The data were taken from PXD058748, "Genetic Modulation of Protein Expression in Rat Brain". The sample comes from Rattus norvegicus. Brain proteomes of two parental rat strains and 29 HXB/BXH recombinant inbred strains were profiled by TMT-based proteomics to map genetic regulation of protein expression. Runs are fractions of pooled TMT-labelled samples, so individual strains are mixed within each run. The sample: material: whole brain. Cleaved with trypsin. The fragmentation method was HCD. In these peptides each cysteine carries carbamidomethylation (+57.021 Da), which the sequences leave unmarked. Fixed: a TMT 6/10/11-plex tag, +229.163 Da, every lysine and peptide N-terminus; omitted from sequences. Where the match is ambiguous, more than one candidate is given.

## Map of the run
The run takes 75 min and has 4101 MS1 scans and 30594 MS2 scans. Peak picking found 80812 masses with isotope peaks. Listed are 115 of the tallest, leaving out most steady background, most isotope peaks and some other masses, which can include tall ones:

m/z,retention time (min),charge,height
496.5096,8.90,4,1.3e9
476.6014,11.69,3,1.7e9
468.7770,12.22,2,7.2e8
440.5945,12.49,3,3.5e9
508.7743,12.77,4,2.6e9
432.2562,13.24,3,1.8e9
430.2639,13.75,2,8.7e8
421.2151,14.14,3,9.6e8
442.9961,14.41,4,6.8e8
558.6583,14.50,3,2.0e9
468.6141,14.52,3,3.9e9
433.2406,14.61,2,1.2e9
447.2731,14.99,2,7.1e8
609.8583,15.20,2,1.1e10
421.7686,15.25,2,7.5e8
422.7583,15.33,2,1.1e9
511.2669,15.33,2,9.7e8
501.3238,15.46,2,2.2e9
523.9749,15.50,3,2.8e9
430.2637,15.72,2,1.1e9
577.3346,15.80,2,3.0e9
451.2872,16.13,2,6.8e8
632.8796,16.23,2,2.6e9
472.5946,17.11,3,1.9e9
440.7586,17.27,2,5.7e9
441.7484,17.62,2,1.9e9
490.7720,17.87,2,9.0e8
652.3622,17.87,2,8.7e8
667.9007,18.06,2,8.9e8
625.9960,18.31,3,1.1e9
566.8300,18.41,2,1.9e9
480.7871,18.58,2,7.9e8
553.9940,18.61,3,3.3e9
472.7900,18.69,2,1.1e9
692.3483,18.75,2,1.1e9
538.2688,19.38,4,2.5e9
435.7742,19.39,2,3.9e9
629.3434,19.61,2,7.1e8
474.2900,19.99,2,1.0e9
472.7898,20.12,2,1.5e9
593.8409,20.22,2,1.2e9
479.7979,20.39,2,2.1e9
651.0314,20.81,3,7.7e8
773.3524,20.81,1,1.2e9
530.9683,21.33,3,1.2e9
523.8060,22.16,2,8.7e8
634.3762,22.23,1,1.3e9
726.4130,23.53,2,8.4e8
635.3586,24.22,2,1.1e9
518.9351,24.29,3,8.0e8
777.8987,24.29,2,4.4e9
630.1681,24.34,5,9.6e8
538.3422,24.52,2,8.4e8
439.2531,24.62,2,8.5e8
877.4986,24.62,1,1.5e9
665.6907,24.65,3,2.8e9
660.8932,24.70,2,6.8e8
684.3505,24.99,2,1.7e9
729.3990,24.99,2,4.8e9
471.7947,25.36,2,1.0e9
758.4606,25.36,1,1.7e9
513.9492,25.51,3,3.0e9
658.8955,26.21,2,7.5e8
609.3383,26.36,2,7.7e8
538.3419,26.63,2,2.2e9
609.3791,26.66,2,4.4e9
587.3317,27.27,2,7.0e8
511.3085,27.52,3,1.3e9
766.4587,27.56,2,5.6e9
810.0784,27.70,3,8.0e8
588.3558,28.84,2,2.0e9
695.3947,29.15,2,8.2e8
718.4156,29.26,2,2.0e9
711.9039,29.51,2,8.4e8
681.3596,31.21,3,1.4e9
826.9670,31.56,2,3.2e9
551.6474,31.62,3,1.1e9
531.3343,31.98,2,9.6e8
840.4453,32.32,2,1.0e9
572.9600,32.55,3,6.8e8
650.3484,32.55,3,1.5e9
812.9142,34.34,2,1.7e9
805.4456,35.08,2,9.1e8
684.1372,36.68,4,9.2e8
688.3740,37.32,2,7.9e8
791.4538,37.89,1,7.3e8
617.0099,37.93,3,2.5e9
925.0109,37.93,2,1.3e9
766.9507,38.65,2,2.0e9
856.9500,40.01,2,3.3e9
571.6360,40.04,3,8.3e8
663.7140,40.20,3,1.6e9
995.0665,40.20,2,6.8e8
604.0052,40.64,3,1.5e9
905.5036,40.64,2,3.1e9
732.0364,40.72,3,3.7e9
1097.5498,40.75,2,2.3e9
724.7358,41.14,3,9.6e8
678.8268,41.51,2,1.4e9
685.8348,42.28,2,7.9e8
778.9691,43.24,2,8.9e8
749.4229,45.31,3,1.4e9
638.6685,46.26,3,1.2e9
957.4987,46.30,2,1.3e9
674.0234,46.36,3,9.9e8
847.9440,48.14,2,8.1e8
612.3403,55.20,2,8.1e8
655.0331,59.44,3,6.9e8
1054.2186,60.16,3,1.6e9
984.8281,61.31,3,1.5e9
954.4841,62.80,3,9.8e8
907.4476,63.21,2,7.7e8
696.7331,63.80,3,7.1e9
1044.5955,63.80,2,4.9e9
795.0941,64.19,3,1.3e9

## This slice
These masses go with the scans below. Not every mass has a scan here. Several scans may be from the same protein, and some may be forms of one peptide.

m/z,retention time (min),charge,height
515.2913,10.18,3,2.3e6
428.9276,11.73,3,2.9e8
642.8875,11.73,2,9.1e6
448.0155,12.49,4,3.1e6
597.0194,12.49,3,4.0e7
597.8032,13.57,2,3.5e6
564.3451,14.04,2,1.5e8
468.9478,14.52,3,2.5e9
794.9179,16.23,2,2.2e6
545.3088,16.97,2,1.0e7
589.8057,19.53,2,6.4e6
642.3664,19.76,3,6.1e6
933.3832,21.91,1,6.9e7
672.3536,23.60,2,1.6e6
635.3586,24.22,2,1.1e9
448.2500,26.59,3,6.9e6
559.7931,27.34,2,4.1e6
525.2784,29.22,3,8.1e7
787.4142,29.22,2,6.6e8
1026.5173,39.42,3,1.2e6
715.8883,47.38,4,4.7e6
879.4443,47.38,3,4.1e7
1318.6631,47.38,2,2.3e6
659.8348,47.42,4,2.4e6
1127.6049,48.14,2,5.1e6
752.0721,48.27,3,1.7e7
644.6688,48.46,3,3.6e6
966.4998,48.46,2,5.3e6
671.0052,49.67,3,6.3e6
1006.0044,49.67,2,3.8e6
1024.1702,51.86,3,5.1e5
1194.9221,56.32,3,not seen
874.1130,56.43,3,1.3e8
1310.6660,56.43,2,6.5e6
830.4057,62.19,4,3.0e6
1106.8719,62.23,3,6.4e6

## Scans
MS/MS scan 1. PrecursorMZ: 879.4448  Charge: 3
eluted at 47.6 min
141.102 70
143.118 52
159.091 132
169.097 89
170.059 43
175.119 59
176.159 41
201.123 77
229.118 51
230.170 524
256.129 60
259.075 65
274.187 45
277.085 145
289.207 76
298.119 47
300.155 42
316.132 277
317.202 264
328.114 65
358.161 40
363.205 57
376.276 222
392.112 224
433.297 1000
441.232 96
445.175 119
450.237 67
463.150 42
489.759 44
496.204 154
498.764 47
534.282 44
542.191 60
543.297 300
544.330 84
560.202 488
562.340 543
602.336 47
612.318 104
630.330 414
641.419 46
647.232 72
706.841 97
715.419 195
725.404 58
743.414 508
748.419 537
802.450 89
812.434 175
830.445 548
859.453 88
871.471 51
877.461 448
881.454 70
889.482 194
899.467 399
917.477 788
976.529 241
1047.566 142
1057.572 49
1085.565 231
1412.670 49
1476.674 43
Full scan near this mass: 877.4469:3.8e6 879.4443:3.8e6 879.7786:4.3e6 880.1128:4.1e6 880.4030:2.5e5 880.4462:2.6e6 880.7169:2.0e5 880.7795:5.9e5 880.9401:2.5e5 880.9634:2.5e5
Marked peaks: 433.297 y2, 917.477 b7, 830.445 b6, 562.340 y3, 748.419 y4, 230.170 intact tag, 743.414 b5, 560.202 internal PAM[Oxidation]ED, 877.461 y5, 630.330 b4, 899.467 b7-H2O, 543.297 b3, 316.132 internal PAM[Oxidation], 317.202 b1, 976.529 y6, 1085.565 b9, 392.112 internal M[Oxidation]ED, 376.276 y1, 715.419 a5, 889.482 a7, 812.434 b6-H2O, 277.085 internal M[Oxidation]E, 1047.566 y7, 159.091 immonium W, 445.175 internal EWE, 612.318 b4-H2O, 802.450 a6, 169.097 internal PA, 859.453 y5-H2O, 544.330 y3-H2O, 201.123 internal SL, 289.207 a1, 141.102 internal PA-CO, 259.075 internal M[Oxidation]E-H2O, 256.129 internal SPA, 725.404 b5-H2O, 229.118 internal DL, 1412.670 b12-CH4SO, 1057.572 a9, 602.336 a4, 1476.674 b12, 463.150 internal AM[Oxidation]ED, 300.155 internal DLA, 358.161 internal EDL
Leading candidate: SPESLSSPAM[Oxidation]EDLAVEWEGK [99%]
Source protein: Microtubule-associated protein 1A (Map1a, P34926)

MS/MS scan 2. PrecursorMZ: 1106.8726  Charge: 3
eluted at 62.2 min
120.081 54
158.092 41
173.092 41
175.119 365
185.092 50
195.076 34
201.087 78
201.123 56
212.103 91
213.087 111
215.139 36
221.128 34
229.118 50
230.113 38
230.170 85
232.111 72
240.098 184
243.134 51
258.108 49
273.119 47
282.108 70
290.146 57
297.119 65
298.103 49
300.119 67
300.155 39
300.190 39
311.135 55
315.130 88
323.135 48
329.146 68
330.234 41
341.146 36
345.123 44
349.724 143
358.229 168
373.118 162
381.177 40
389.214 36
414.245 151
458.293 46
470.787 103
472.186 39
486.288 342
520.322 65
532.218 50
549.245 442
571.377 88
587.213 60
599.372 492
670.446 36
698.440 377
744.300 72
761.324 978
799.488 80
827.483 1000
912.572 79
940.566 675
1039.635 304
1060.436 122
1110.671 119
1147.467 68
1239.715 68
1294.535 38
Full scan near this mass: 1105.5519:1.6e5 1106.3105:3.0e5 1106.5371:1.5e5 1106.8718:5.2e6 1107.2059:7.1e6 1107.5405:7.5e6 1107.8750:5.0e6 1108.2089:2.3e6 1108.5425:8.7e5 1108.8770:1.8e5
Marked peaks: 827.483 b5, 761.324 y6, 940.566 b6, 599.372 b3, 549.245 y4, 698.440 b4, 175.119 y1, 486.288 b2, 1039.635 b7, 240.098 internal EQ-H2O, 358.229 b1, 373.118 internal PDC, 1060.436 y9, 1110.671 b8, 213.087 internal DP, 212.103 internal QT-H2O, 571.377 a3, 315.130 internal QAD, 230.170 intact tag, 799.488 a5, 912.572 a6, 201.087 internal AE, 744.300 y6-NH3, 282.108 internal PSD-H2O, 1239.715 b9, 329.146 internal AEQ, 1147.467 y10, 300.119 internal PSD, 587.213 internal PDCVD, 290.146 y2, 201.123 internal VE-CO, 311.135 internal AEQ-H2O, 120.081 immonium F, 243.134 internal EL, 532.218 y4-NH3, 185.092 internal SP, 229.118 internal VE, 258.108 internal EQ, 273.119 y2-NH3, 458.293 a2, 173.092 internal AE-CO, 158.092 y1-NH3, 330.234 a1, 472.186 internal PDCV, 300.155 internal VAE, 1294.535 y11, 230.113 internal QT, 670.446 a4, 215.139 internal EL-CO, 389.214 y3
Leading candidate: QQLVELVAEQADLEQTFSPSDPDCVDR [99%]
Source protein: Apoptosis inhibitor 5 (Api5, B1WC49)

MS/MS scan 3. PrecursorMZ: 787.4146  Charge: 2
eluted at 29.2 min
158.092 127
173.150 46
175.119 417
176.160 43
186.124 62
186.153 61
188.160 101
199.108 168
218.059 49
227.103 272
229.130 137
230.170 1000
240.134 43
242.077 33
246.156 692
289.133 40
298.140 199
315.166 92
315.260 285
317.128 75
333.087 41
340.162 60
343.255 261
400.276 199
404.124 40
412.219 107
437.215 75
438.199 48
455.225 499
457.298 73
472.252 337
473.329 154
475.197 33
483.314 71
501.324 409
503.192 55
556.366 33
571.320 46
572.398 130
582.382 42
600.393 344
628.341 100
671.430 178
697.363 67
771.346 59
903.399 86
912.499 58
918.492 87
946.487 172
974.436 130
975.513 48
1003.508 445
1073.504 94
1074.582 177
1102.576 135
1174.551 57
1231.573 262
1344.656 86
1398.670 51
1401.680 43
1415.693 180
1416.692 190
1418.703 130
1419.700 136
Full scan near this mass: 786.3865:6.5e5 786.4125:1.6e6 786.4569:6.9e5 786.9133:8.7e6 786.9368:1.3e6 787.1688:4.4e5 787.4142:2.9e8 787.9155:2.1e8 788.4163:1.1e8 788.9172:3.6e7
Marked peaks: 230.170 intact tag, 246.156 y2, 455.225 y4-NH3, 1003.508 b8, 175.119 y1, 501.324 b3, 600.393 b4, 472.252 y4, 315.260 a1, 227.103 internal PE, 1231.573 y12, 343.255 b1, 298.140 internal PEA, 400.276 b2, 671.430 b5, 1074.582 a9, 946.487 b7, 199.108 internal PE-CO, 473.329 a3, 229.130 y2-NH3, 1102.576 b9, 572.398 a4, 974.436 y9, 158.092 y1-NH3, 628.341 y6, 1073.504 y10, 918.492 a7, 903.399 y8, 317.128 internal CGV, 483.314 b3-H2O, 771.346 y7-NH3, 1174.551 y11, 218.059 internal CG, 975.513 a8, 571.320 y5, 582.382 b4-H2O, 333.087 internal DCG, 404.124 internal ADCG
Leading candidate: LGTVADCGVPEAR [99%]
Source protein: Succinate-semialdehyde dehydrogenase, mitochondrial (Aldh5a1, P51650)

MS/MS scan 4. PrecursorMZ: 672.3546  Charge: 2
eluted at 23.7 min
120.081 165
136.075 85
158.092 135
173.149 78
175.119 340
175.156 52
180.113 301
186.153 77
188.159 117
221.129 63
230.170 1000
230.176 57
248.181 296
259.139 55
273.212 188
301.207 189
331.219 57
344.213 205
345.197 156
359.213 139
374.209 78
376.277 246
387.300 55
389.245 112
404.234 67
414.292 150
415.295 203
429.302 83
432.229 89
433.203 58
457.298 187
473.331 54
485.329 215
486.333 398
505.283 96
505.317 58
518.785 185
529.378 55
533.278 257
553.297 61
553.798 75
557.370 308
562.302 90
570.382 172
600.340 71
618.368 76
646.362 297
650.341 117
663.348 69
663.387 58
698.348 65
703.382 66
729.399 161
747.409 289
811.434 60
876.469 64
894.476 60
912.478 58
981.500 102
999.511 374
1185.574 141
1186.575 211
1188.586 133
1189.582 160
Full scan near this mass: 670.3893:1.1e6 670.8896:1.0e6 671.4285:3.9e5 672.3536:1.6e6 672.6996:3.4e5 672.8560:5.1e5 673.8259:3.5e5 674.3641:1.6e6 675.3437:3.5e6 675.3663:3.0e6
Marked peaks: 230.170 intact tag, 999.511 y9, 175.119 y1, 646.362 b4, 747.409 b5, 533.278 b3, 120.081 immonium F, 729.399 b5-H2O, 345.197 b1, 158.092 y1-NH3, 505.283 a3, 432.229 b2, 618.368 a4, 663.348 parent-H2O++, 404.234 a2, 698.348 y6, 876.469 b6-H2O, 894.476 b6, 811.434 y7, 433.203 y4-NH3, 912.478 y8, 259.139 y2-NH3
Leading candidate: DSTITFSSTR [99%]
Source protein: Trafficking kinesin-binding protein 2 (Trak2, Q8R2H7)

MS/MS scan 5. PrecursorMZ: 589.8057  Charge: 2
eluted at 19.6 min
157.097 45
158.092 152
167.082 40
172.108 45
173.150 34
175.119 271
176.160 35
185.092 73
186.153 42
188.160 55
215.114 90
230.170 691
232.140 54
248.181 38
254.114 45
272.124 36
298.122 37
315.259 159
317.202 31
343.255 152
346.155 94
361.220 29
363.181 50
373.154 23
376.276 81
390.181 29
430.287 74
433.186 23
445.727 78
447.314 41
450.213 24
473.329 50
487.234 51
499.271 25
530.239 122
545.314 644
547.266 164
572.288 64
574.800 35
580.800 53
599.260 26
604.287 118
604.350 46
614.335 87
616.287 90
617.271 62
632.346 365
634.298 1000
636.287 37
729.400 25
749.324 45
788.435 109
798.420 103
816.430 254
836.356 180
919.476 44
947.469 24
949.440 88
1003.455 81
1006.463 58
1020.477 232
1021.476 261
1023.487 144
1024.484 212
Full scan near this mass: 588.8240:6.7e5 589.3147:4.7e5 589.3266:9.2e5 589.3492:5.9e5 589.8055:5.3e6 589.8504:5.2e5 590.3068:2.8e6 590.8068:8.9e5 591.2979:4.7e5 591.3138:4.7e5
Marked peaks: 634.298 y6, 230.170 intact tag, 545.314 b3, 632.346 b4, 175.119 y1, 816.430 b6, 836.356 y8, 547.266 y5, 315.259 a1, 158.092 y1-NH3, 343.255 b1, 530.239 y5-NH3, 788.435 a6, 798.420 b6-H2O, 346.155 y3-NH3, 616.287 y6-H2O, 215.114 y2-NH3, 614.335 b4-H2O, 430.287 b2, 185.092 internal SP, 617.271 y6-NH3, 232.140 y2, 580.800 parent-H2O++, 363.181 y3, 604.350 a4, 254.114 internal SPS-H2O, 749.324 y7, 157.097 internal SP-CO, 919.476 a7, 167.082 internal SP-H2O, 272.124 internal SPS, 729.400 b5, 947.469 b7, 450.213 y4, 433.186 y4-NH3, 373.154 internal PSMG
Leading candidate: LSDSPSMGR [99%]
Source protein: Protocadherin 7 (Pcdh7, A0A8I6AB03)

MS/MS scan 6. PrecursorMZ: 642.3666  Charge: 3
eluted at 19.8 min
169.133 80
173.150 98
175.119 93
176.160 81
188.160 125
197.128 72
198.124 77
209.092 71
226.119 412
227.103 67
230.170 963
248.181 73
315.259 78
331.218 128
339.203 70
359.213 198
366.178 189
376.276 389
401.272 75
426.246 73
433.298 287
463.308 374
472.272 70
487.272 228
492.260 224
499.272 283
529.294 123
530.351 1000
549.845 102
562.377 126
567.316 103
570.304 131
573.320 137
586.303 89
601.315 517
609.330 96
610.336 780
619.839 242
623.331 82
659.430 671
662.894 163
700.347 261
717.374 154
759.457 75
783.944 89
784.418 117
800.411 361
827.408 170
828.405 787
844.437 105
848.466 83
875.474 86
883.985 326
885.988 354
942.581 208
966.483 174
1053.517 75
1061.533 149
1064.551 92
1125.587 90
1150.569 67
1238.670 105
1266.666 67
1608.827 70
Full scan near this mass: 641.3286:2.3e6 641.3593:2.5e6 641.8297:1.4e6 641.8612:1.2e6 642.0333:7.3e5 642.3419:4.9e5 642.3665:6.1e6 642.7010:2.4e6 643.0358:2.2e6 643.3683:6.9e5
Marked peaks: 230.170 intact tag, 659.430 y4, 601.315 b3, 376.276 y1, 463.308 y2, 487.272 b2, 492.260 b6++, 942.581 y7, 359.213 b1, 966.483 b6-NH3, 827.408 b5, 662.894 y10++, 573.320 a3, 331.218 a1, 562.377 y3, 1238.670 a9, 567.316 internal PSVPVS, 549.845 y8++, 783.944 y12++, 1266.666 b9, 1150.569 b8-NH3
Leading candidate: EQNPERPSVPVSK [99%]
Source protein: RNA polymerase II-associated protein 1 (Rpap1, Q3T1I9)

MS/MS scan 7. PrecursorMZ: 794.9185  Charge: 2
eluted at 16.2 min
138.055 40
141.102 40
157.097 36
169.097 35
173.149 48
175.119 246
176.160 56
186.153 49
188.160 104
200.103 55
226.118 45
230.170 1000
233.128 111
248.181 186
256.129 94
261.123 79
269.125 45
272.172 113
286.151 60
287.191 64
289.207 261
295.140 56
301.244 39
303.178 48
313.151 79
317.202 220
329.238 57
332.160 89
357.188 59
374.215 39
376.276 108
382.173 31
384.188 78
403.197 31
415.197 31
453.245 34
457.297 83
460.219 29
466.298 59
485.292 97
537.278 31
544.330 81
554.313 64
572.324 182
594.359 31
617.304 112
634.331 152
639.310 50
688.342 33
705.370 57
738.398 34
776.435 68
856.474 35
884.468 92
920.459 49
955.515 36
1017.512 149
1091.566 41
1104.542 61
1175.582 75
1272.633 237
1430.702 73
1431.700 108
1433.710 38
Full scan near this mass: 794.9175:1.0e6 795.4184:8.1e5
Marked peaks: 230.170 intact tag, 289.207 a1, 175.119 y1, 1272.633 y12, 317.202 b1, 572.324 b4, 634.331 y5, 1017.512 y9, 617.304 y5-NH3, 233.128 internal PY-CO, 485.292 b3, 256.129 internal PAS, 884.468 b7, 332.160 internal APY, 457.297 a3, 544.330 a4, 313.151 internal PSQ, 261.123 internal PY, 384.188 internal PSQA, 1175.582 y11, 554.313 b4-H2O, 1104.542 y10, 286.151 y2-NH3, 357.188 y3-NH3, 705.370 y6, 295.140 internal PSQ-H2O, 200.103 internal QA, 920.459 y8, 303.178 y2, 141.102 internal PA-CO, 374.215 y3, 169.097 internal PA, 856.474 a7, 738.398 b6-H2O, 688.342 y6-NH3, 403.197 internal APYA, 537.278 y4, 460.219 internal QAPY
Leading candidate: SPASPSQAPYAQR [99%]
Source protein: Cytoplasmic polyadenylation element binding protein 3 (Cpeb3, D4AD99)

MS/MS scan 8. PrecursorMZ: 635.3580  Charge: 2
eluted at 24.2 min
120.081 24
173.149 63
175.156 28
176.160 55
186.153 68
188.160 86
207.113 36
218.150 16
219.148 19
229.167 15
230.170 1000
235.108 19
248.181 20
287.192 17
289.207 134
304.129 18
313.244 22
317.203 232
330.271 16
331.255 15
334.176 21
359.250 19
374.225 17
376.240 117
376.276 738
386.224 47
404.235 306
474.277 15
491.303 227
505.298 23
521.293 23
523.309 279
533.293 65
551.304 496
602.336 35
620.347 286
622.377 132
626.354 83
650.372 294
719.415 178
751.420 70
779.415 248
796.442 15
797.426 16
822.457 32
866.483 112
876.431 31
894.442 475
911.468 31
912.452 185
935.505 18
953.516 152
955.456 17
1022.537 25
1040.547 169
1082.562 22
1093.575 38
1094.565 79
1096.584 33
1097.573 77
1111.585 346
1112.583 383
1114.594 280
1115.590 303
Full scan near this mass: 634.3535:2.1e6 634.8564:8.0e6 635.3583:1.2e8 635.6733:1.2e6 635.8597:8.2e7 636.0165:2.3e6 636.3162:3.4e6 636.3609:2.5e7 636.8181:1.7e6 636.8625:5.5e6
Marked peaks: 230.170 intact tag, 376.276 y1, 551.304 b3, 894.442 b6, 404.235 b2, 650.372 b4, 620.347 y3, 523.309 a3, 779.415 b5, 317.203 b1, 491.303 y2, 719.415 y4, 953.516 y6, 289.207 a1, 622.377 a4, 376.240 a2, 866.483 y5, 626.354 parent-H2O++, 751.420 a5, 533.293 b3-H2O, 386.224 b2-H2O, 207.113 internal SF-CO, 602.336 y3-H2O, 876.431 b6-H2O, 120.081 immonium F, 334.176 internal SFV, 359.250 y1-NH3, 235.108 internal SF, 935.505 y6-H2O, 474.277 y2-NH3
Leading candidate: SSFVEDK [99%]
Source protein: Microtubule-associated protein 1A (Map1a, P34926)

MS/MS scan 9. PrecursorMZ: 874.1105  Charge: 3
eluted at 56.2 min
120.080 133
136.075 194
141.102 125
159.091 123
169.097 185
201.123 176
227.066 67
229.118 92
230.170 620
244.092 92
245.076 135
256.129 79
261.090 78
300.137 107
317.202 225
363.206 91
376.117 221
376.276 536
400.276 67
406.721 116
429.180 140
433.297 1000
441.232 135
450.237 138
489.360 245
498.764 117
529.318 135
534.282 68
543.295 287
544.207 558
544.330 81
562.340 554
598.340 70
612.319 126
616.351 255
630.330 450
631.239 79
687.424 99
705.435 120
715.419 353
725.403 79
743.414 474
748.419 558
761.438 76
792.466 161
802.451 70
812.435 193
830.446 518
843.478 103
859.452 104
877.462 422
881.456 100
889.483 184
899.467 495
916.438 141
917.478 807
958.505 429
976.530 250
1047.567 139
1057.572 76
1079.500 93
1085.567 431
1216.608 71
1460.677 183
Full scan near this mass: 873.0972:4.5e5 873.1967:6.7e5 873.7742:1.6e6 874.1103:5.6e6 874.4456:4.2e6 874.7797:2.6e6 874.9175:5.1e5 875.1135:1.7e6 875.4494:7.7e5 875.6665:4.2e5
Against scan 1, the neutral mass is about 16.00 Da lighter. Shared peaks include scan 1's b9, y1, y2, y3, y4, y5, y6 and y7. Moved by the same mass: that scan's b12 to 1460.677.
Marked peaks: 433.297 y2, 917.478 b7, 230.170 intact tag, 544.207 internal PAMED, 748.419 y4, 562.340 y3, 376.276 y1, 830.446 b6, 899.467 b7-H2O, 743.414 b5, 630.330 b4, 1085.567 b9, 877.462 y5, 715.419 a5, 543.295 b3, 976.530 y6, 317.202 b1, 376.117 internal MED, 812.435 b6-H2O, 169.097 internal PA, 889.483 a7, 1460.677 b12, 201.123 internal SL, 429.180 internal PAME, 1047.567 y7, 245.076 internal ED, 612.319 b4-H2O, 141.102 internal PA-CO, 159.091 immonium W, 300.137 internal PAM, 859.452 y5-H2O, 229.118 internal DL, 544.330 y3-H2O, 725.403 b5-H2O, 256.129 internal SPA, 261.090 internal ME, 1057.572 a9, 1216.608 b10, 802.451 a6, 227.066 internal ED-H2O
Leading candidate: SPESLSSPAMEDLAVEWEGK [99%]
Source protein: Microtubule-associated protein 1A (Map1a, P34926)

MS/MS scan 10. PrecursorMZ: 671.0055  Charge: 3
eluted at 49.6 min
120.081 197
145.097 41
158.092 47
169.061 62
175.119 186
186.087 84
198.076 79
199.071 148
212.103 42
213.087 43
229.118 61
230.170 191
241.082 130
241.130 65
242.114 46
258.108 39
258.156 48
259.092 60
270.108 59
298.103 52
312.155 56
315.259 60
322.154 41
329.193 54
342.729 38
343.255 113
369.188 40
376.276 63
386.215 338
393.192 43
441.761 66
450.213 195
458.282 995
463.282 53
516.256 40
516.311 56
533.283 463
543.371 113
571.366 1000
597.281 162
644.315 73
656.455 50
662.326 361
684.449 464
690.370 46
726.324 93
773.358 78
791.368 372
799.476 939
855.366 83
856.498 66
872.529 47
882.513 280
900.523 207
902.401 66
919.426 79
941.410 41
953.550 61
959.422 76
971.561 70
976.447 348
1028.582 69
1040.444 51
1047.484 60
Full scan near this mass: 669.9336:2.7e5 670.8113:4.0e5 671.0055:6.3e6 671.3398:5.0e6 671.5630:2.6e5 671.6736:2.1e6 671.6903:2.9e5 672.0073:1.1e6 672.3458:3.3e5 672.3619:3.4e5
Marked peaks: 571.366 b3, 458.282 b2, 799.476 b5, 684.449 b4, 533.283 y5-CH4SO, 791.368 y7-CH4SO, 662.326 y6-CH4SO, 976.447 y9-CH4SO, 386.215 y4-CH4SO, 882.513 b6-H2O, 900.523 b6, 120.081 immonium F, 450.213 y4, 230.170 intact tag, 175.119 y1, 597.281 y5, 241.082 internal EE-H2O, 343.255 b1, 543.371 a3, 726.324 y6, 186.087 internal GQ, 855.366 y7, 919.426 y8-CH4SO, 971.561 b7, 1028.582 b8, 953.550 b7-H2O, 229.118 internal DI, 315.259 a1, 1047.484 y10-CH4SO, 259.092 internal EE, 329.193 y3-CH4SO, 1040.444 y9, 656.455 a4, 258.156 y2-CH4SO, 158.092 y1-NH3, 872.529 a6, 393.192 y3, 322.154 y2, 258.108 internal QE
Leading candidate: LDILDTAGQEEFGAM[Oxidation]R [99%]
Source protein: Ras-related protein R-Ras (Rras, D3Z8L7)

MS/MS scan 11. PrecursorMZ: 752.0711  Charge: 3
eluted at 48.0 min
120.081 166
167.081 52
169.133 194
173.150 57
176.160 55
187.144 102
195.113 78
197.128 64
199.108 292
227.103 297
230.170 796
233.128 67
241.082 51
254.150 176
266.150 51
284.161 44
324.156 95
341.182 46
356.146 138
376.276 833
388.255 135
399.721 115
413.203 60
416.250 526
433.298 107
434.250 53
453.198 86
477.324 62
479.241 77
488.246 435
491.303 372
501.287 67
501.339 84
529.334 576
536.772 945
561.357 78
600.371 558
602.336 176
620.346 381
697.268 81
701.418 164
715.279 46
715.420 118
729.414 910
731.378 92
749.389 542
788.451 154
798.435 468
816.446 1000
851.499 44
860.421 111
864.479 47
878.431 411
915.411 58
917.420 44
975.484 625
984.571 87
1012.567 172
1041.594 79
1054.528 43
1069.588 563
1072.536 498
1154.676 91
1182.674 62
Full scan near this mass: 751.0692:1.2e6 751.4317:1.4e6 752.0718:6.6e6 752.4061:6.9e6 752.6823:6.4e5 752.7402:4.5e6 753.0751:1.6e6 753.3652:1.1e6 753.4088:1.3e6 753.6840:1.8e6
Marked peaks: 816.446 b5, 536.772 y7++, 729.414 b4, 376.276 y1, 230.170 intact tag, 975.484 y6, 529.334 b2, 1069.588 b8, 600.371 b3, 749.389 y4, 416.250 b1, 1072.536 y7, 798.435 b5-H2O, 488.246 y6++, 878.431 y5, 620.346 y3, 491.303 y2, 227.103 internal PE, 199.108 internal PE-CO, 169.133 internal PV-CO, 602.336 y3-H2O, 254.150 internal PVG, 1012.567 b7, 701.418 a4, 788.451 a5, 356.146 internal PEE, 388.255 a1, 860.421 y5-H2O, 324.156 internal PPE, 731.378 y4-H2O, 1154.676 a9, 984.571 a7, 453.198 internal PPEE, 501.339 a2, 697.268 internal PPEEED, 1041.594 a8, 195.113 internal PP, 479.241 y6-H2O++, 197.128 internal PV, 1182.674 b9, 413.203 internal ESPV, 266.150 internal SPV-H2O, 341.182 internal SPVG, 284.161 internal SPV, 1054.528 y7-H2O
Leading candidate: WLAESPVGLPPEEEDK [99%]
Source protein: Microtubule-associated protein 1A (Map1a, P34926)

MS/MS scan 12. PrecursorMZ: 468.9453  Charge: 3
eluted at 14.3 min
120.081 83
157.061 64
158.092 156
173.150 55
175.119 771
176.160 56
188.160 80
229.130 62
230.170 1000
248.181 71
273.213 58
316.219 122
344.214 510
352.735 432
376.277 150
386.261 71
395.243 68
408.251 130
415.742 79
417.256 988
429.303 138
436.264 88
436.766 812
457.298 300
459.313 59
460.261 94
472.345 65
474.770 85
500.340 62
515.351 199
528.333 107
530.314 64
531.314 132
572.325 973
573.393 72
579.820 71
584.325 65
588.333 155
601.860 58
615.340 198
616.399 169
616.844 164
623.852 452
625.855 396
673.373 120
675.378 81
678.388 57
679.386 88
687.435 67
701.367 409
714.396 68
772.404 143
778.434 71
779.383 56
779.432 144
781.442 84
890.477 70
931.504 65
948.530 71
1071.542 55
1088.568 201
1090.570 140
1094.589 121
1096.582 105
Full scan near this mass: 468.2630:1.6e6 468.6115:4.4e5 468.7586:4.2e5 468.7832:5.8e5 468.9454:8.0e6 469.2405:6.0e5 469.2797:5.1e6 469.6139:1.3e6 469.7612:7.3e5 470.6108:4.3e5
Marked peaks: 230.170 intact tag, 417.256 y5++, 572.325 b3, 175.119 y1, 344.214 b1, 352.735 y4++, 701.367 b4, 457.298 b2, 515.351 y2-NH3, 616.399 y3-NH3, 158.092 y1-NH3, 772.404 b5, 429.303 a2, 531.314 y7++, 408.251 y5-H2O++, 316.219 a1, 673.373 a4, 474.770 y6++, 948.530 y6, 687.435 y4-NH3, 931.504 y6-NH3, 459.313 internal TK
Leading candidate: NIDEATKR [99%]
Source protein: Glycylpeptide N-tetradecanoyltransferase (Nmt2, A0A8I5ZLL5)

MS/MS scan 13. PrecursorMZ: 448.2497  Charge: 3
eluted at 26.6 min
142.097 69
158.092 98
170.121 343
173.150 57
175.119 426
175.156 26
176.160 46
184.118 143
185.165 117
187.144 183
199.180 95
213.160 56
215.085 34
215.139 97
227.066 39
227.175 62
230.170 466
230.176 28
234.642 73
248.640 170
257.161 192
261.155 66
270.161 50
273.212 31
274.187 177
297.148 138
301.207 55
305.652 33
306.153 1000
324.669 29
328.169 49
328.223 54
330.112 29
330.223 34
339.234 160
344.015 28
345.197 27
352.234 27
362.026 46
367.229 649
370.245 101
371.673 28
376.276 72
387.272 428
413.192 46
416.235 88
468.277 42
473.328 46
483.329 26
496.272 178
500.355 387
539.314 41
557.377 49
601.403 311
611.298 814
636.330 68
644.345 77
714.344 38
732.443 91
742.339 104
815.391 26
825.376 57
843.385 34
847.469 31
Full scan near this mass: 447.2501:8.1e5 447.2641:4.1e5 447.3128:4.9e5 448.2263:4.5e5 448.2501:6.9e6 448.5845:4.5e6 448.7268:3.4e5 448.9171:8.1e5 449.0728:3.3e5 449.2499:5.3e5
Marked peaks: 306.153 b3++, 611.298 b3, 367.229 b1, 230.170 intact tag, 387.272 y3, 175.119 y1, 500.355 y4, 601.403 y5, 257.161 y2-NH3, 187.144 internal TL-CO, 496.272 b2, 274.187 y2, 248.640 b2++, 339.234 a1, 184.118 b1++, 297.148 b3-H2O++, 185.165 internal LV-CO, 742.339 b4, 370.245 y3-NH3, 158.092 y1-NH3, 215.139 internal TL, 199.180 internal LL-CO, 732.443 y6, 227.175 internal LL, 825.376 b5-H2O, 213.160 internal LV, 301.207 y5++, 328.223 internal TLL, 413.192 b5-H2O++, 468.277 a2, 714.344 a4, 843.385 b5, 847.469 y7, 371.673 b4++, 483.329 y4-NH3, 815.391 a5
Leading candidate: HEDMTLLVR [99%]
Source protein: TGF-beta activated kinase 1/MAP3K7 binding protein 1 (Tab1, A0A0U1RRU5)

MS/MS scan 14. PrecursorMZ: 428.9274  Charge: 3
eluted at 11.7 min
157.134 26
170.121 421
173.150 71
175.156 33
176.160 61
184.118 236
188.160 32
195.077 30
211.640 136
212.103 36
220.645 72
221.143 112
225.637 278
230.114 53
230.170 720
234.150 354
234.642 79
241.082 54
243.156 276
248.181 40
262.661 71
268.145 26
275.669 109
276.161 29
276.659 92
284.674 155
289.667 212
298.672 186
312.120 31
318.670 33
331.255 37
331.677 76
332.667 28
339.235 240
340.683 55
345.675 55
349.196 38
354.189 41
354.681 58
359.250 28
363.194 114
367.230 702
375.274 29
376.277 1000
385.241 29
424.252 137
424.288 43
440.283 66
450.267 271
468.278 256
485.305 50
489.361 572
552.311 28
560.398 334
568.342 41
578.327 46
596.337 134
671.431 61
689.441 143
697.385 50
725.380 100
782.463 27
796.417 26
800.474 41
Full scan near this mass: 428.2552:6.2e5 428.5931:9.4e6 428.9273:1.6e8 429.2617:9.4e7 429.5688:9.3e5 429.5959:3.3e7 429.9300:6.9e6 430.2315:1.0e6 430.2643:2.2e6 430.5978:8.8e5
Marked peaks: 376.277 y1, 230.170 intact tag, 367.230 b1, 489.361 y2, 560.398 y3, 225.637 b2-H2O++, 450.267 b2-H2O, 468.278 b2, 339.235 a1, 184.118 b1++, 289.667 b3-H2O++, 298.672 b3++, 689.441 y4, 596.337 b3, 363.194 b4++, 725.380 b4, 234.642 b2++, 440.283 a2, 671.431 y4-H2O, 354.681 b4-NH3++, 230.114 internal TQ, 697.385 a4, 578.327 b3-H2O, 354.189 b4-H2O++, 568.342 a3, 800.474 y5-NH3, 212.103 internal TQ-H2O, 359.250 y1-NH3, 796.417 b5
Leading candidate: HTQEALK [99%]
Source protein: Microtubule-associated protein 1A (Map1a, P34926)

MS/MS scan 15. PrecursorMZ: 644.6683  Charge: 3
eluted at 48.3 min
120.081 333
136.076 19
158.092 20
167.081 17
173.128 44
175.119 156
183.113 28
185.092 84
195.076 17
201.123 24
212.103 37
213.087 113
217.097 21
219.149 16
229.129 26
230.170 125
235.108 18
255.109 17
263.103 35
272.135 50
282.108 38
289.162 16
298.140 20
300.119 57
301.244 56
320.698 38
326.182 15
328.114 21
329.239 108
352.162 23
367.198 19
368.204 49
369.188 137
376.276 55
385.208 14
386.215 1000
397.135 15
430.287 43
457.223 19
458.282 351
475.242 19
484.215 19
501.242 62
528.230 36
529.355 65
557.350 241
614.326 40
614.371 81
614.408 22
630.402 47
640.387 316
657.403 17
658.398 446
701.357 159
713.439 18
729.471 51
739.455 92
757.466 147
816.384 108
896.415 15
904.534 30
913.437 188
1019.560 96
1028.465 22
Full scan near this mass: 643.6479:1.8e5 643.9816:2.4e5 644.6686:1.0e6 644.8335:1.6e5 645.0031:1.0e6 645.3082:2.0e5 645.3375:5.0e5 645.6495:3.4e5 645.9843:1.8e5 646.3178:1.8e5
Marked peaks: 386.215 y3, 658.398 b4, 458.282 b2, 120.081 immonium F, 640.387 b4-H2O, 557.350 b3, 913.437 y8, 701.357 y6, 175.119 y1, 757.466 b5, 369.188 y3-NH3, 230.170 intact tag, 213.087 internal DP, 816.384 y7, 329.239 b1, 1019.560 b7, 739.455 b5-H2O, 185.092 internal DP-CO, 529.355 a3, 501.242 y4, 300.119 internal PDS, 301.244 a1, 729.471 a5, 272.135 y2-NH3, 368.204 y3-H2O, 630.402 a4, 173.128 internal VT-CO, 430.287 a2, 614.326 y5, 282.108 internal PDS-H2O, 212.103 internal PN, 528.230 internal PDSLD, 263.103 internal FD, 904.534 b6, 183.113 internal VT-H2O, 201.123 internal VT, 1028.465 y9, 328.114 internal DPD, 158.092 y1-NH3, 457.223 y8++, 484.215 y4-NH3, 235.108 internal FD-CO, 289.162 y2, 896.415 y8-NH3
Leading candidate: VEVTVFDPDSLDPNR [99%]
Source protein: Endoplasmic reticulum-Golgi intermediate compartment protein (Ergic3, D3ZU83)

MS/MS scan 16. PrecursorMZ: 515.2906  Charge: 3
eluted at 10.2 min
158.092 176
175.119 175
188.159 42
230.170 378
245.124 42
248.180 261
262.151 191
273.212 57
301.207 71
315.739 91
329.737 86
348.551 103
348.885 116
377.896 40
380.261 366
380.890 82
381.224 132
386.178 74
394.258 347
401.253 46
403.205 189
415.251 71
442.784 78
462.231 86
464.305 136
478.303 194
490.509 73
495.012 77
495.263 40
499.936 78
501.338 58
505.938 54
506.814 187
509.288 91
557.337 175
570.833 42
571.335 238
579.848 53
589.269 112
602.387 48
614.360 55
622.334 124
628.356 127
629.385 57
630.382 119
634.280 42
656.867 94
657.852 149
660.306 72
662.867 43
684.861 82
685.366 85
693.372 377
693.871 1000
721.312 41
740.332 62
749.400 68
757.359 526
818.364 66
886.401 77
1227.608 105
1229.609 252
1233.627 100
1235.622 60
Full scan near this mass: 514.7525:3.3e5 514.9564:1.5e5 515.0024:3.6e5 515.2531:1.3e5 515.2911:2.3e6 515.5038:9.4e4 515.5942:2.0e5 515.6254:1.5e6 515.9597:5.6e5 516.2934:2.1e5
Marked peaks: 757.359 y8, 230.170 intact tag, 394.258 b3++, 571.335 b7++, 478.303 b5++, 403.205 y4, 506.814 b6++, 158.092 y1-NH3, 175.119 y1, 628.356 b8++, 622.334 y10++, 589.269 y6, 656.867 b9++, 509.288 parent-H2O+++, 329.737 b2++, 442.784 b4++, 886.401 y9, 386.178 y4-NH3, 660.306 y7, 301.207 b1, 740.332 y8-NH3, 273.212 a1
Leading candidate: AKEPAGENGGR [99%]
Source protein: NADPH--cytochrome P450 reductase (Por, P00388)

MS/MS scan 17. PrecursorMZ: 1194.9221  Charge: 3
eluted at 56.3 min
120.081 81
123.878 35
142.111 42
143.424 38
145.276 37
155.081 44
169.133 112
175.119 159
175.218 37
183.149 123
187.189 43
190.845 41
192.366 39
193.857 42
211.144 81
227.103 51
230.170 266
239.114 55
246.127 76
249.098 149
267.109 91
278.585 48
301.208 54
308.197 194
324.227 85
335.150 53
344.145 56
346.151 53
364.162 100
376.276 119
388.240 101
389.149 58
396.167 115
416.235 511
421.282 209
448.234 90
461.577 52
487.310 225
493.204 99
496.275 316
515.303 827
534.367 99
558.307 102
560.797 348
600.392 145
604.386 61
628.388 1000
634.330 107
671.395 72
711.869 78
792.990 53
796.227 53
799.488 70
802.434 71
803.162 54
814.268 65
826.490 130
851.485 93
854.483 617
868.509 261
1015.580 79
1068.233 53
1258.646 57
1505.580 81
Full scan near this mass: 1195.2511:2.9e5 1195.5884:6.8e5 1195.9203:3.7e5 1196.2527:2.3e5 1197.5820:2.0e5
Marked peaks: 628.388 b4, 515.303 b3, 854.483 b6, 416.235 b2, 560.797 b8++, 496.275 b7++, 230.170 intact tag, 868.509 y7, 487.310 a3, 421.282 internal PPII, 308.197 internal PPI, 175.119 y1, 249.098 internal EH-H2O, 600.392 a4, 826.490 a6, 183.149 internal IP-CO, 634.330 b9++, 388.240 a2, 364.162 internal PEH, 493.204 internal PEHE, 534.367 internal PPIIL, 851.485 y7-NH3, 267.109 internal EH, 448.234 y3, 324.227 internal PII, 120.081 immonium F, 211.144 internal IP, 1015.580 y8, 389.149 internal CLD, 344.145 internal LDD, 239.114 internal EH-CO, 346.151 internal PEH-H2O, 335.150 y2, 227.103 internal PE, 155.081 internal GP
Leading candidate: GEVIPEHEFATGPVCLDDENEFPPIILCR [90%]
Source protein: WD repeat domain phosphoinositide-interacting protein 1 (Wipi1, B2RYM2)

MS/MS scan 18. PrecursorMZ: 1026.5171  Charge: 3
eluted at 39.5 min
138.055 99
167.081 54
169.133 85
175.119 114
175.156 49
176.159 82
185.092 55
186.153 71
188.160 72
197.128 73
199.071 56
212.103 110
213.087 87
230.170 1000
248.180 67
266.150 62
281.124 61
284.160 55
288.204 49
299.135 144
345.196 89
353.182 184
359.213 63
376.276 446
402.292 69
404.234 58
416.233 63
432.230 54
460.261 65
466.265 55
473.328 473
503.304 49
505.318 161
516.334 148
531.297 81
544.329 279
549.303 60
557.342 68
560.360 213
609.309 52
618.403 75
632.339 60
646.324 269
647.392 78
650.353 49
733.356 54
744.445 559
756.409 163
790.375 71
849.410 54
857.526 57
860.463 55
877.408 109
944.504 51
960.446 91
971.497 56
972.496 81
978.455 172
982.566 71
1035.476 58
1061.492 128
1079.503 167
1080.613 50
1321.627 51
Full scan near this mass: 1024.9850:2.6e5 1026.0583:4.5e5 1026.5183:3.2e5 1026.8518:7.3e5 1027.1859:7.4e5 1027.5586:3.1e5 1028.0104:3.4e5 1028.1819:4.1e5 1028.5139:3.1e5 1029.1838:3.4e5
Marked peaks: 230.170 intact tag, 744.445 y5, 473.328 y2, 376.276 y1, 646.324 b4, 560.360 y3, 978.455 b8, 1079.503 b9, 299.135 internal PNS, 1061.492 b9-H2O, 212.103 internal PN, 877.408 b7, 960.446 b8-H2O, 345.196 b1, 169.133 internal PV-CO, 531.297 b3, 647.392 y4, 197.128 internal PV, 790.375 b6, 266.150 internal SPV-H2O, 281.124 internal PNS-H2O, 404.234 a2, 857.526 y6, 185.092 internal SP, 284.160 internal SPV, 167.081 internal SP-H2O, 849.410 a7, 733.356 b5, 432.230 b2, 503.304 a3
Leading candidate: DSVDSGSTTPNSPVSESALCIPSSPK [99%]
Source protein: Metabotropic glutamate receptor 5 (Grm5, P31424)

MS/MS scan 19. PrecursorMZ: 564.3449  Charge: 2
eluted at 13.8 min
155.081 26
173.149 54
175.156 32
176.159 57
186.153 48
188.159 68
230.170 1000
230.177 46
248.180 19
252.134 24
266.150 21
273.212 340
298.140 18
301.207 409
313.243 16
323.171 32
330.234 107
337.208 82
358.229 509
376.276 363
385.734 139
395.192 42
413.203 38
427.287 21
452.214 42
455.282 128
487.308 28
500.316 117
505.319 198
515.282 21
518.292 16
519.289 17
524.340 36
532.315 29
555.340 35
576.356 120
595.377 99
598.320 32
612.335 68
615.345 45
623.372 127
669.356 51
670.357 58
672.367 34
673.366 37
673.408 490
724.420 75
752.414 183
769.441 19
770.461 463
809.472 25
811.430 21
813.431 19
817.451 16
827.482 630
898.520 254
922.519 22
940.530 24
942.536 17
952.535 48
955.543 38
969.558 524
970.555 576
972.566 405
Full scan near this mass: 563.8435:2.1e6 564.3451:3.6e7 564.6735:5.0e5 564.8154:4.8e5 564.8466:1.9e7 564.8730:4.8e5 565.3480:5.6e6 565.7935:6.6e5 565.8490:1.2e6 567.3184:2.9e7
Marked peaks: 230.170 intact tag, 827.482 y6, 358.229 b2, 673.408 y4, 770.461 y5, 301.207 b1, 376.276 y1, 273.212 a1, 505.319 y2, 752.414 b6, 385.734 y5++, 455.282 b3, 623.372 b5, 576.356 y3, 330.234 a2, 595.377 a5, 337.208 y4++, 724.420 a6, 395.192 internal PPAE, 555.340 parent-H2O++, 323.171 internal GPPA, 487.308 y2-H2O, 155.081 internal GP, 809.472 y6-H2O, 252.134 internal GPP, 266.150 internal PPA, 427.287 a3, 298.140 internal PAE
Leading candidate: AGPPAEK [99%]
Source protein: Microtubule-associated protein 1A (Map1a, P34926)

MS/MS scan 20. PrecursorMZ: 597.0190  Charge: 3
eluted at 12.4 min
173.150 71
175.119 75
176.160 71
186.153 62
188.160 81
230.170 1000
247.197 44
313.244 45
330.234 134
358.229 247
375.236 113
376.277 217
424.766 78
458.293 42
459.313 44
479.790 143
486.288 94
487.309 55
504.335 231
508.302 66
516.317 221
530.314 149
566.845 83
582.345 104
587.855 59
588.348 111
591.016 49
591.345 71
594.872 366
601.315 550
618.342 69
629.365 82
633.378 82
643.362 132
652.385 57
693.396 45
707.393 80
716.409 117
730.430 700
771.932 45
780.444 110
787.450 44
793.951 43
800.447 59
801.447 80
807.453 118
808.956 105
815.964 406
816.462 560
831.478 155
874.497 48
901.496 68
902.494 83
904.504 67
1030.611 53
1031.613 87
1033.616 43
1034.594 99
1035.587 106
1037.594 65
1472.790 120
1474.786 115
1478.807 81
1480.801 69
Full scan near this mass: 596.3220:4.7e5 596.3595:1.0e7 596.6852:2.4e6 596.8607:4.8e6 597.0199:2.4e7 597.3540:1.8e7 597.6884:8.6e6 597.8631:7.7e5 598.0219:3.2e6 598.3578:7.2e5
Marked peaks: 230.170 intact tag, 730.430 y4, 601.315 b3, 594.872 y6++, 358.229 b1, 504.335 y2, 376.277 y1, 831.478 y5, 530.314 b5++, 479.790 b4++, 330.234 a1, 643.362 b7++, 716.409 y8++, 486.288 b2, 633.378 y3, 707.393 b8++, 591.345 parent-NH3+++, 652.385 y7++, 487.309 y2-NH3, 591.016 parent-H2O+++, 459.313 internal KT, 458.293 a2
Leading candidate: QQDKTPEQK [99%]
Source protein: Microtubule-associated protein 1A (Map1a, P34926)

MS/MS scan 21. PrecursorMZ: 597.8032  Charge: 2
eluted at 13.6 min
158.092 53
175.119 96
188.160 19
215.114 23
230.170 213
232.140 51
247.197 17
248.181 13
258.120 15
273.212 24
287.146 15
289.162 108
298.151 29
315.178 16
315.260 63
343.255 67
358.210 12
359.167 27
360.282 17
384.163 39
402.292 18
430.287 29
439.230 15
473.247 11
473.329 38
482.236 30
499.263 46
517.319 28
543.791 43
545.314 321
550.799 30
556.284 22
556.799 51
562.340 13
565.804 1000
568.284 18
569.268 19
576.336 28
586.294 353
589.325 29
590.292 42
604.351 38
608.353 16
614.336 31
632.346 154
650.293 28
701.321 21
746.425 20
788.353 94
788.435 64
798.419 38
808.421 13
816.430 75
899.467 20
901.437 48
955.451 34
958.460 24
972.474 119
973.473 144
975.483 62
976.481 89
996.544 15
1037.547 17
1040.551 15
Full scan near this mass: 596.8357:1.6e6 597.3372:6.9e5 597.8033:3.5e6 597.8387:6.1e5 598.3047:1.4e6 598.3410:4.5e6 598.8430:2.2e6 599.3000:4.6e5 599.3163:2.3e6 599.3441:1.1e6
Against scan 5, this peptide measures about 15.99 Da heavier. Shared peaks include that scan's b1, b2, b3, b4, b6, y1 and y2. Shifted by that mass: scan 5's y6 to 650.293.
Marked peaks: 565.804 parent-CH4SO++, 586.294 y6-CH4SO, 545.314 b3, 230.170 intact tag, 632.346 b4, 175.119 y1, 788.353 y8-CH4SO, 816.430 b6, 343.255 b1, 788.435 a6, 315.260 a1, 158.092 y1-NH3, 232.140 y2, 499.263 y5-CH4SO, 604.351 a4, 798.419 b6-H2O, 614.336 b4-H2O, 430.287 b2, 517.319 a3, 650.293 y6, 215.114 y2-NH3, 701.321 y7-CH4SO, 899.467 b7-CH4SO, 402.292 a2, 315.178 y3-CH4SO
Leading candidate: LSDSPSM[Oxidation]GR [99%]
Source protein: Protocadherin 7 (Pcdh7, A0A8I6AB03)

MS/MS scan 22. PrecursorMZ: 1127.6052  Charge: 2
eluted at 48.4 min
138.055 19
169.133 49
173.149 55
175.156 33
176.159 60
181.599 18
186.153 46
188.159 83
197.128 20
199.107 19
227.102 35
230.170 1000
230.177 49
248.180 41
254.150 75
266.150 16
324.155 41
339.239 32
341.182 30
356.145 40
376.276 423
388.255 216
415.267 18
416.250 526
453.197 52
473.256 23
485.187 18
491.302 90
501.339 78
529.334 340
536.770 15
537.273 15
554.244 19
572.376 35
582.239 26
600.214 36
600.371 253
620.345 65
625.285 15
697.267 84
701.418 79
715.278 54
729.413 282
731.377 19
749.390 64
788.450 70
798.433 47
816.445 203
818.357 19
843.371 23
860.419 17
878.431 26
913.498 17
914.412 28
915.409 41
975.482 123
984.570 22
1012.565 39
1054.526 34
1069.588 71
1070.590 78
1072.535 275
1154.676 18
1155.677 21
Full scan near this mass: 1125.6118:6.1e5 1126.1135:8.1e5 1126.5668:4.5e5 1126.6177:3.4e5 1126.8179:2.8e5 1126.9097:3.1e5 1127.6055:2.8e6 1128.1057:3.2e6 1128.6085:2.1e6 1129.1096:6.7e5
Same neutral mass as scan 11, at another charge and at about the same time. The peaks in common include that scan's b8, y1, y2, y3, y4, y5, y6 and y7.
Marked peaks: 230.170 intact tag, 416.250 b1, 376.276 y1, 529.334 b2, 729.413 b4, 1072.535 y7, 600.371 b3, 388.255 a1, 816.445 b5, 975.482 y6, 491.302 y2, 697.267 internal PPEEED, 701.418 a4, 501.339 a2, 1070.590 b8 isotope, 254.150 internal PVG, 1069.588 b8, 788.450 a5, 620.345 y3, 749.390 y4, 453.197 internal PPEE, 169.133 internal PV-CO, 798.433 b5-H2O, 324.155 internal PPE, 356.145 internal PEE, 1012.565 b7, 600.214 internal PEEED, 227.102 internal PE, 572.376 a3, 1054.526 y7-H2O, 341.182 internal SPVG, 582.239 internal PPEEE, 878.431 y5, 984.570 a7, 197.128 internal PV, 731.377 y4-H2O, 199.107 internal PE-CO, 485.187 internal PEEE, 913.498 b6, 860.419 y5-H2O
Leading candidate: WLAESPVGLPPEEEDK [99%]
Source protein: Microtubule-associated protein 1A (Map1a, P34926)

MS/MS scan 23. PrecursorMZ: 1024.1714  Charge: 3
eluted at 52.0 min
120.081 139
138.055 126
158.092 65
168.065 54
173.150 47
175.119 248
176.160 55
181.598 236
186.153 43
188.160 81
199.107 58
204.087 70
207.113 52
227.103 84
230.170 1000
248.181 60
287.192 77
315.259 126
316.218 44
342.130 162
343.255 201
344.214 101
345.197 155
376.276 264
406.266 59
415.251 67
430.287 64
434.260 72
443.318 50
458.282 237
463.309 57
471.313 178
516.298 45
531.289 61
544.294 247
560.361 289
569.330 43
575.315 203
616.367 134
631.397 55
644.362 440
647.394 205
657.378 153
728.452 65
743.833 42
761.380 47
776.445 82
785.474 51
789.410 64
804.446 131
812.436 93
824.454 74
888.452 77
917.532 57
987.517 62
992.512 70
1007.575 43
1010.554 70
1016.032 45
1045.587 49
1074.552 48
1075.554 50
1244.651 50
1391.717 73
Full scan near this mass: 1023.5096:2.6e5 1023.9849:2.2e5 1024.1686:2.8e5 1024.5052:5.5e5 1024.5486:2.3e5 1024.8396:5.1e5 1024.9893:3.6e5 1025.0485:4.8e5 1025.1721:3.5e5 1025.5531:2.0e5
Marked peaks: 230.170 intact tag, 644.362 b3, 560.361 y3, 376.276 y1, 458.282 b2, 647.394 y4, 342.130 internal PED, 345.197 b1, 120.081 immonium F, 616.367 a3, 888.452 b5, 824.454 b5-CH4SO, 992.512 y7, 1010.554 b7-CH4SO, 430.287 a2, 987.517 b6, 463.309 y2, 1075.554 b7 isotope, 1074.552 b7
Leading candidate: DLWPM[Oxidation]VSPEDTQSLSFSEESPSK [99%]
Source protein: Microtubule-associated protein 1A (Map1a, P34926)

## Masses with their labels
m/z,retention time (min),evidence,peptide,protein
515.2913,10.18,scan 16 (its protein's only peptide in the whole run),AKEPAGENGGR,Por (rests on one peptide)
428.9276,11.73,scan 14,HTQEALK,Map1a
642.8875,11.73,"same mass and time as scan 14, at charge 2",HTQEALK,Map1a
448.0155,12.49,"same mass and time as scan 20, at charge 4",QQDKTPEQK,Map1a
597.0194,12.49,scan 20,QQDKTPEQK,Map1a
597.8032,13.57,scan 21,LSDSPSM[Oxidation]GR,Pcdh7
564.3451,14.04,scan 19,AGPPAEK,Map1a
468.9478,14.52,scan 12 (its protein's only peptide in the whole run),NIDEATKR,Nmt2 (rests on one peptide)
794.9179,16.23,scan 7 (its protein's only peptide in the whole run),SPASPSQAPYAQR,Cpeb3 (rests on one peptide)
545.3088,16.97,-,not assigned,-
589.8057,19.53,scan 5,LSDSPSMGR,Pcdh7
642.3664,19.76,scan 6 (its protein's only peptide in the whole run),EQNPERPSVPVSK,Rpap1 (rests on one peptide)
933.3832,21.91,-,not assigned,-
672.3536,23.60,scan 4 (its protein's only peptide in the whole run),DSTITFSSTR,Trak2 (rests on one peptide)
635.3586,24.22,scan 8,SSFVEDK,Map1a
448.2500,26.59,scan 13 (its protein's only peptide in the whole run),HEDMTLLVR,Tab1 (rests on one peptide)
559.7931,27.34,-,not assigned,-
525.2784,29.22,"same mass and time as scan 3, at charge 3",LGTVADCGVPEAR,Aldh5a1
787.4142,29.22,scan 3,LGTVADCGVPEAR,Aldh5a1
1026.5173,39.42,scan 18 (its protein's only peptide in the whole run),DSVDSGSTTPNSPVSESALCIPSSPK,Grm5 (rests on one peptide)
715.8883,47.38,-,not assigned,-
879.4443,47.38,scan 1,SPESLSSPAM[Oxidation]EDLAVEWEGK,Map1a
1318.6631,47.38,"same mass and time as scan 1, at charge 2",SPESLSSPAM[Oxidation]EDLAVEWEGK,Map1a
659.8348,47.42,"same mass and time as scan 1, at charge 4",SPESLSSPAM[Oxidation]EDLAVEWEGK,Map1a
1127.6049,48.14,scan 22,WLAESPVGLPPEEEDK,Map1a
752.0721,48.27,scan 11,WLAESPVGLPPEEEDK,Map1a
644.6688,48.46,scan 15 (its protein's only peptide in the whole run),VEVTVFDPDSLDPNR,Ergic3 (rests on one peptide)
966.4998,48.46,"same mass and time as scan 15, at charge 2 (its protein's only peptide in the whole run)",VEVTVFDPDSLDPNR,Ergic3 (rests on one peptide)
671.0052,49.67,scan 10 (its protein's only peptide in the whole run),LDILDTAGQEEFGAM[Oxidation]R,Rras (rests on one peptide)
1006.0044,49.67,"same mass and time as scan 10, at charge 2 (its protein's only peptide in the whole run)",LDILDTAGQEEFGAM[Oxidation]R,Rras (rests on one peptide)
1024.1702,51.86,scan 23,DLWPM[Oxidation]VSPEDTQSLSFSEESPSK,Map1a
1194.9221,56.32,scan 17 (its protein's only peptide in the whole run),GEVIPEHEFATGPVCLDDENEFPPIILCR,Wipi1 (rests on one peptide)
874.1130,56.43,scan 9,SPESLSSPAMEDLAVEWEGK,Map1a
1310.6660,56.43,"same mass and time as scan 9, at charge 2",SPESLSSPAMEDLAVEWEGK,Map1a
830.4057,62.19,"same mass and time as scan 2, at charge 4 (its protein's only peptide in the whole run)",QQLVELVAEQADLEQTFSPSDPDCVDR,Api5 (rests on one peptide)
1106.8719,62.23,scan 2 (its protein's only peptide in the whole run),QQLVELVAEQADLEQTFSPSDPDCVDR,Api5 (rests on one peptide)

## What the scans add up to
- Scans 1, 8, 9, 11, 14, 19, 20, 22 and 23: 7 peptides of Microtubule-associated protein 1A (Map1a, P34926). These scans cover residues 682-688, 1172-1194, 1301-1320, 1371-1379, 1412-1418, 1549-1555 and 1738-1753 of its 2774 residues.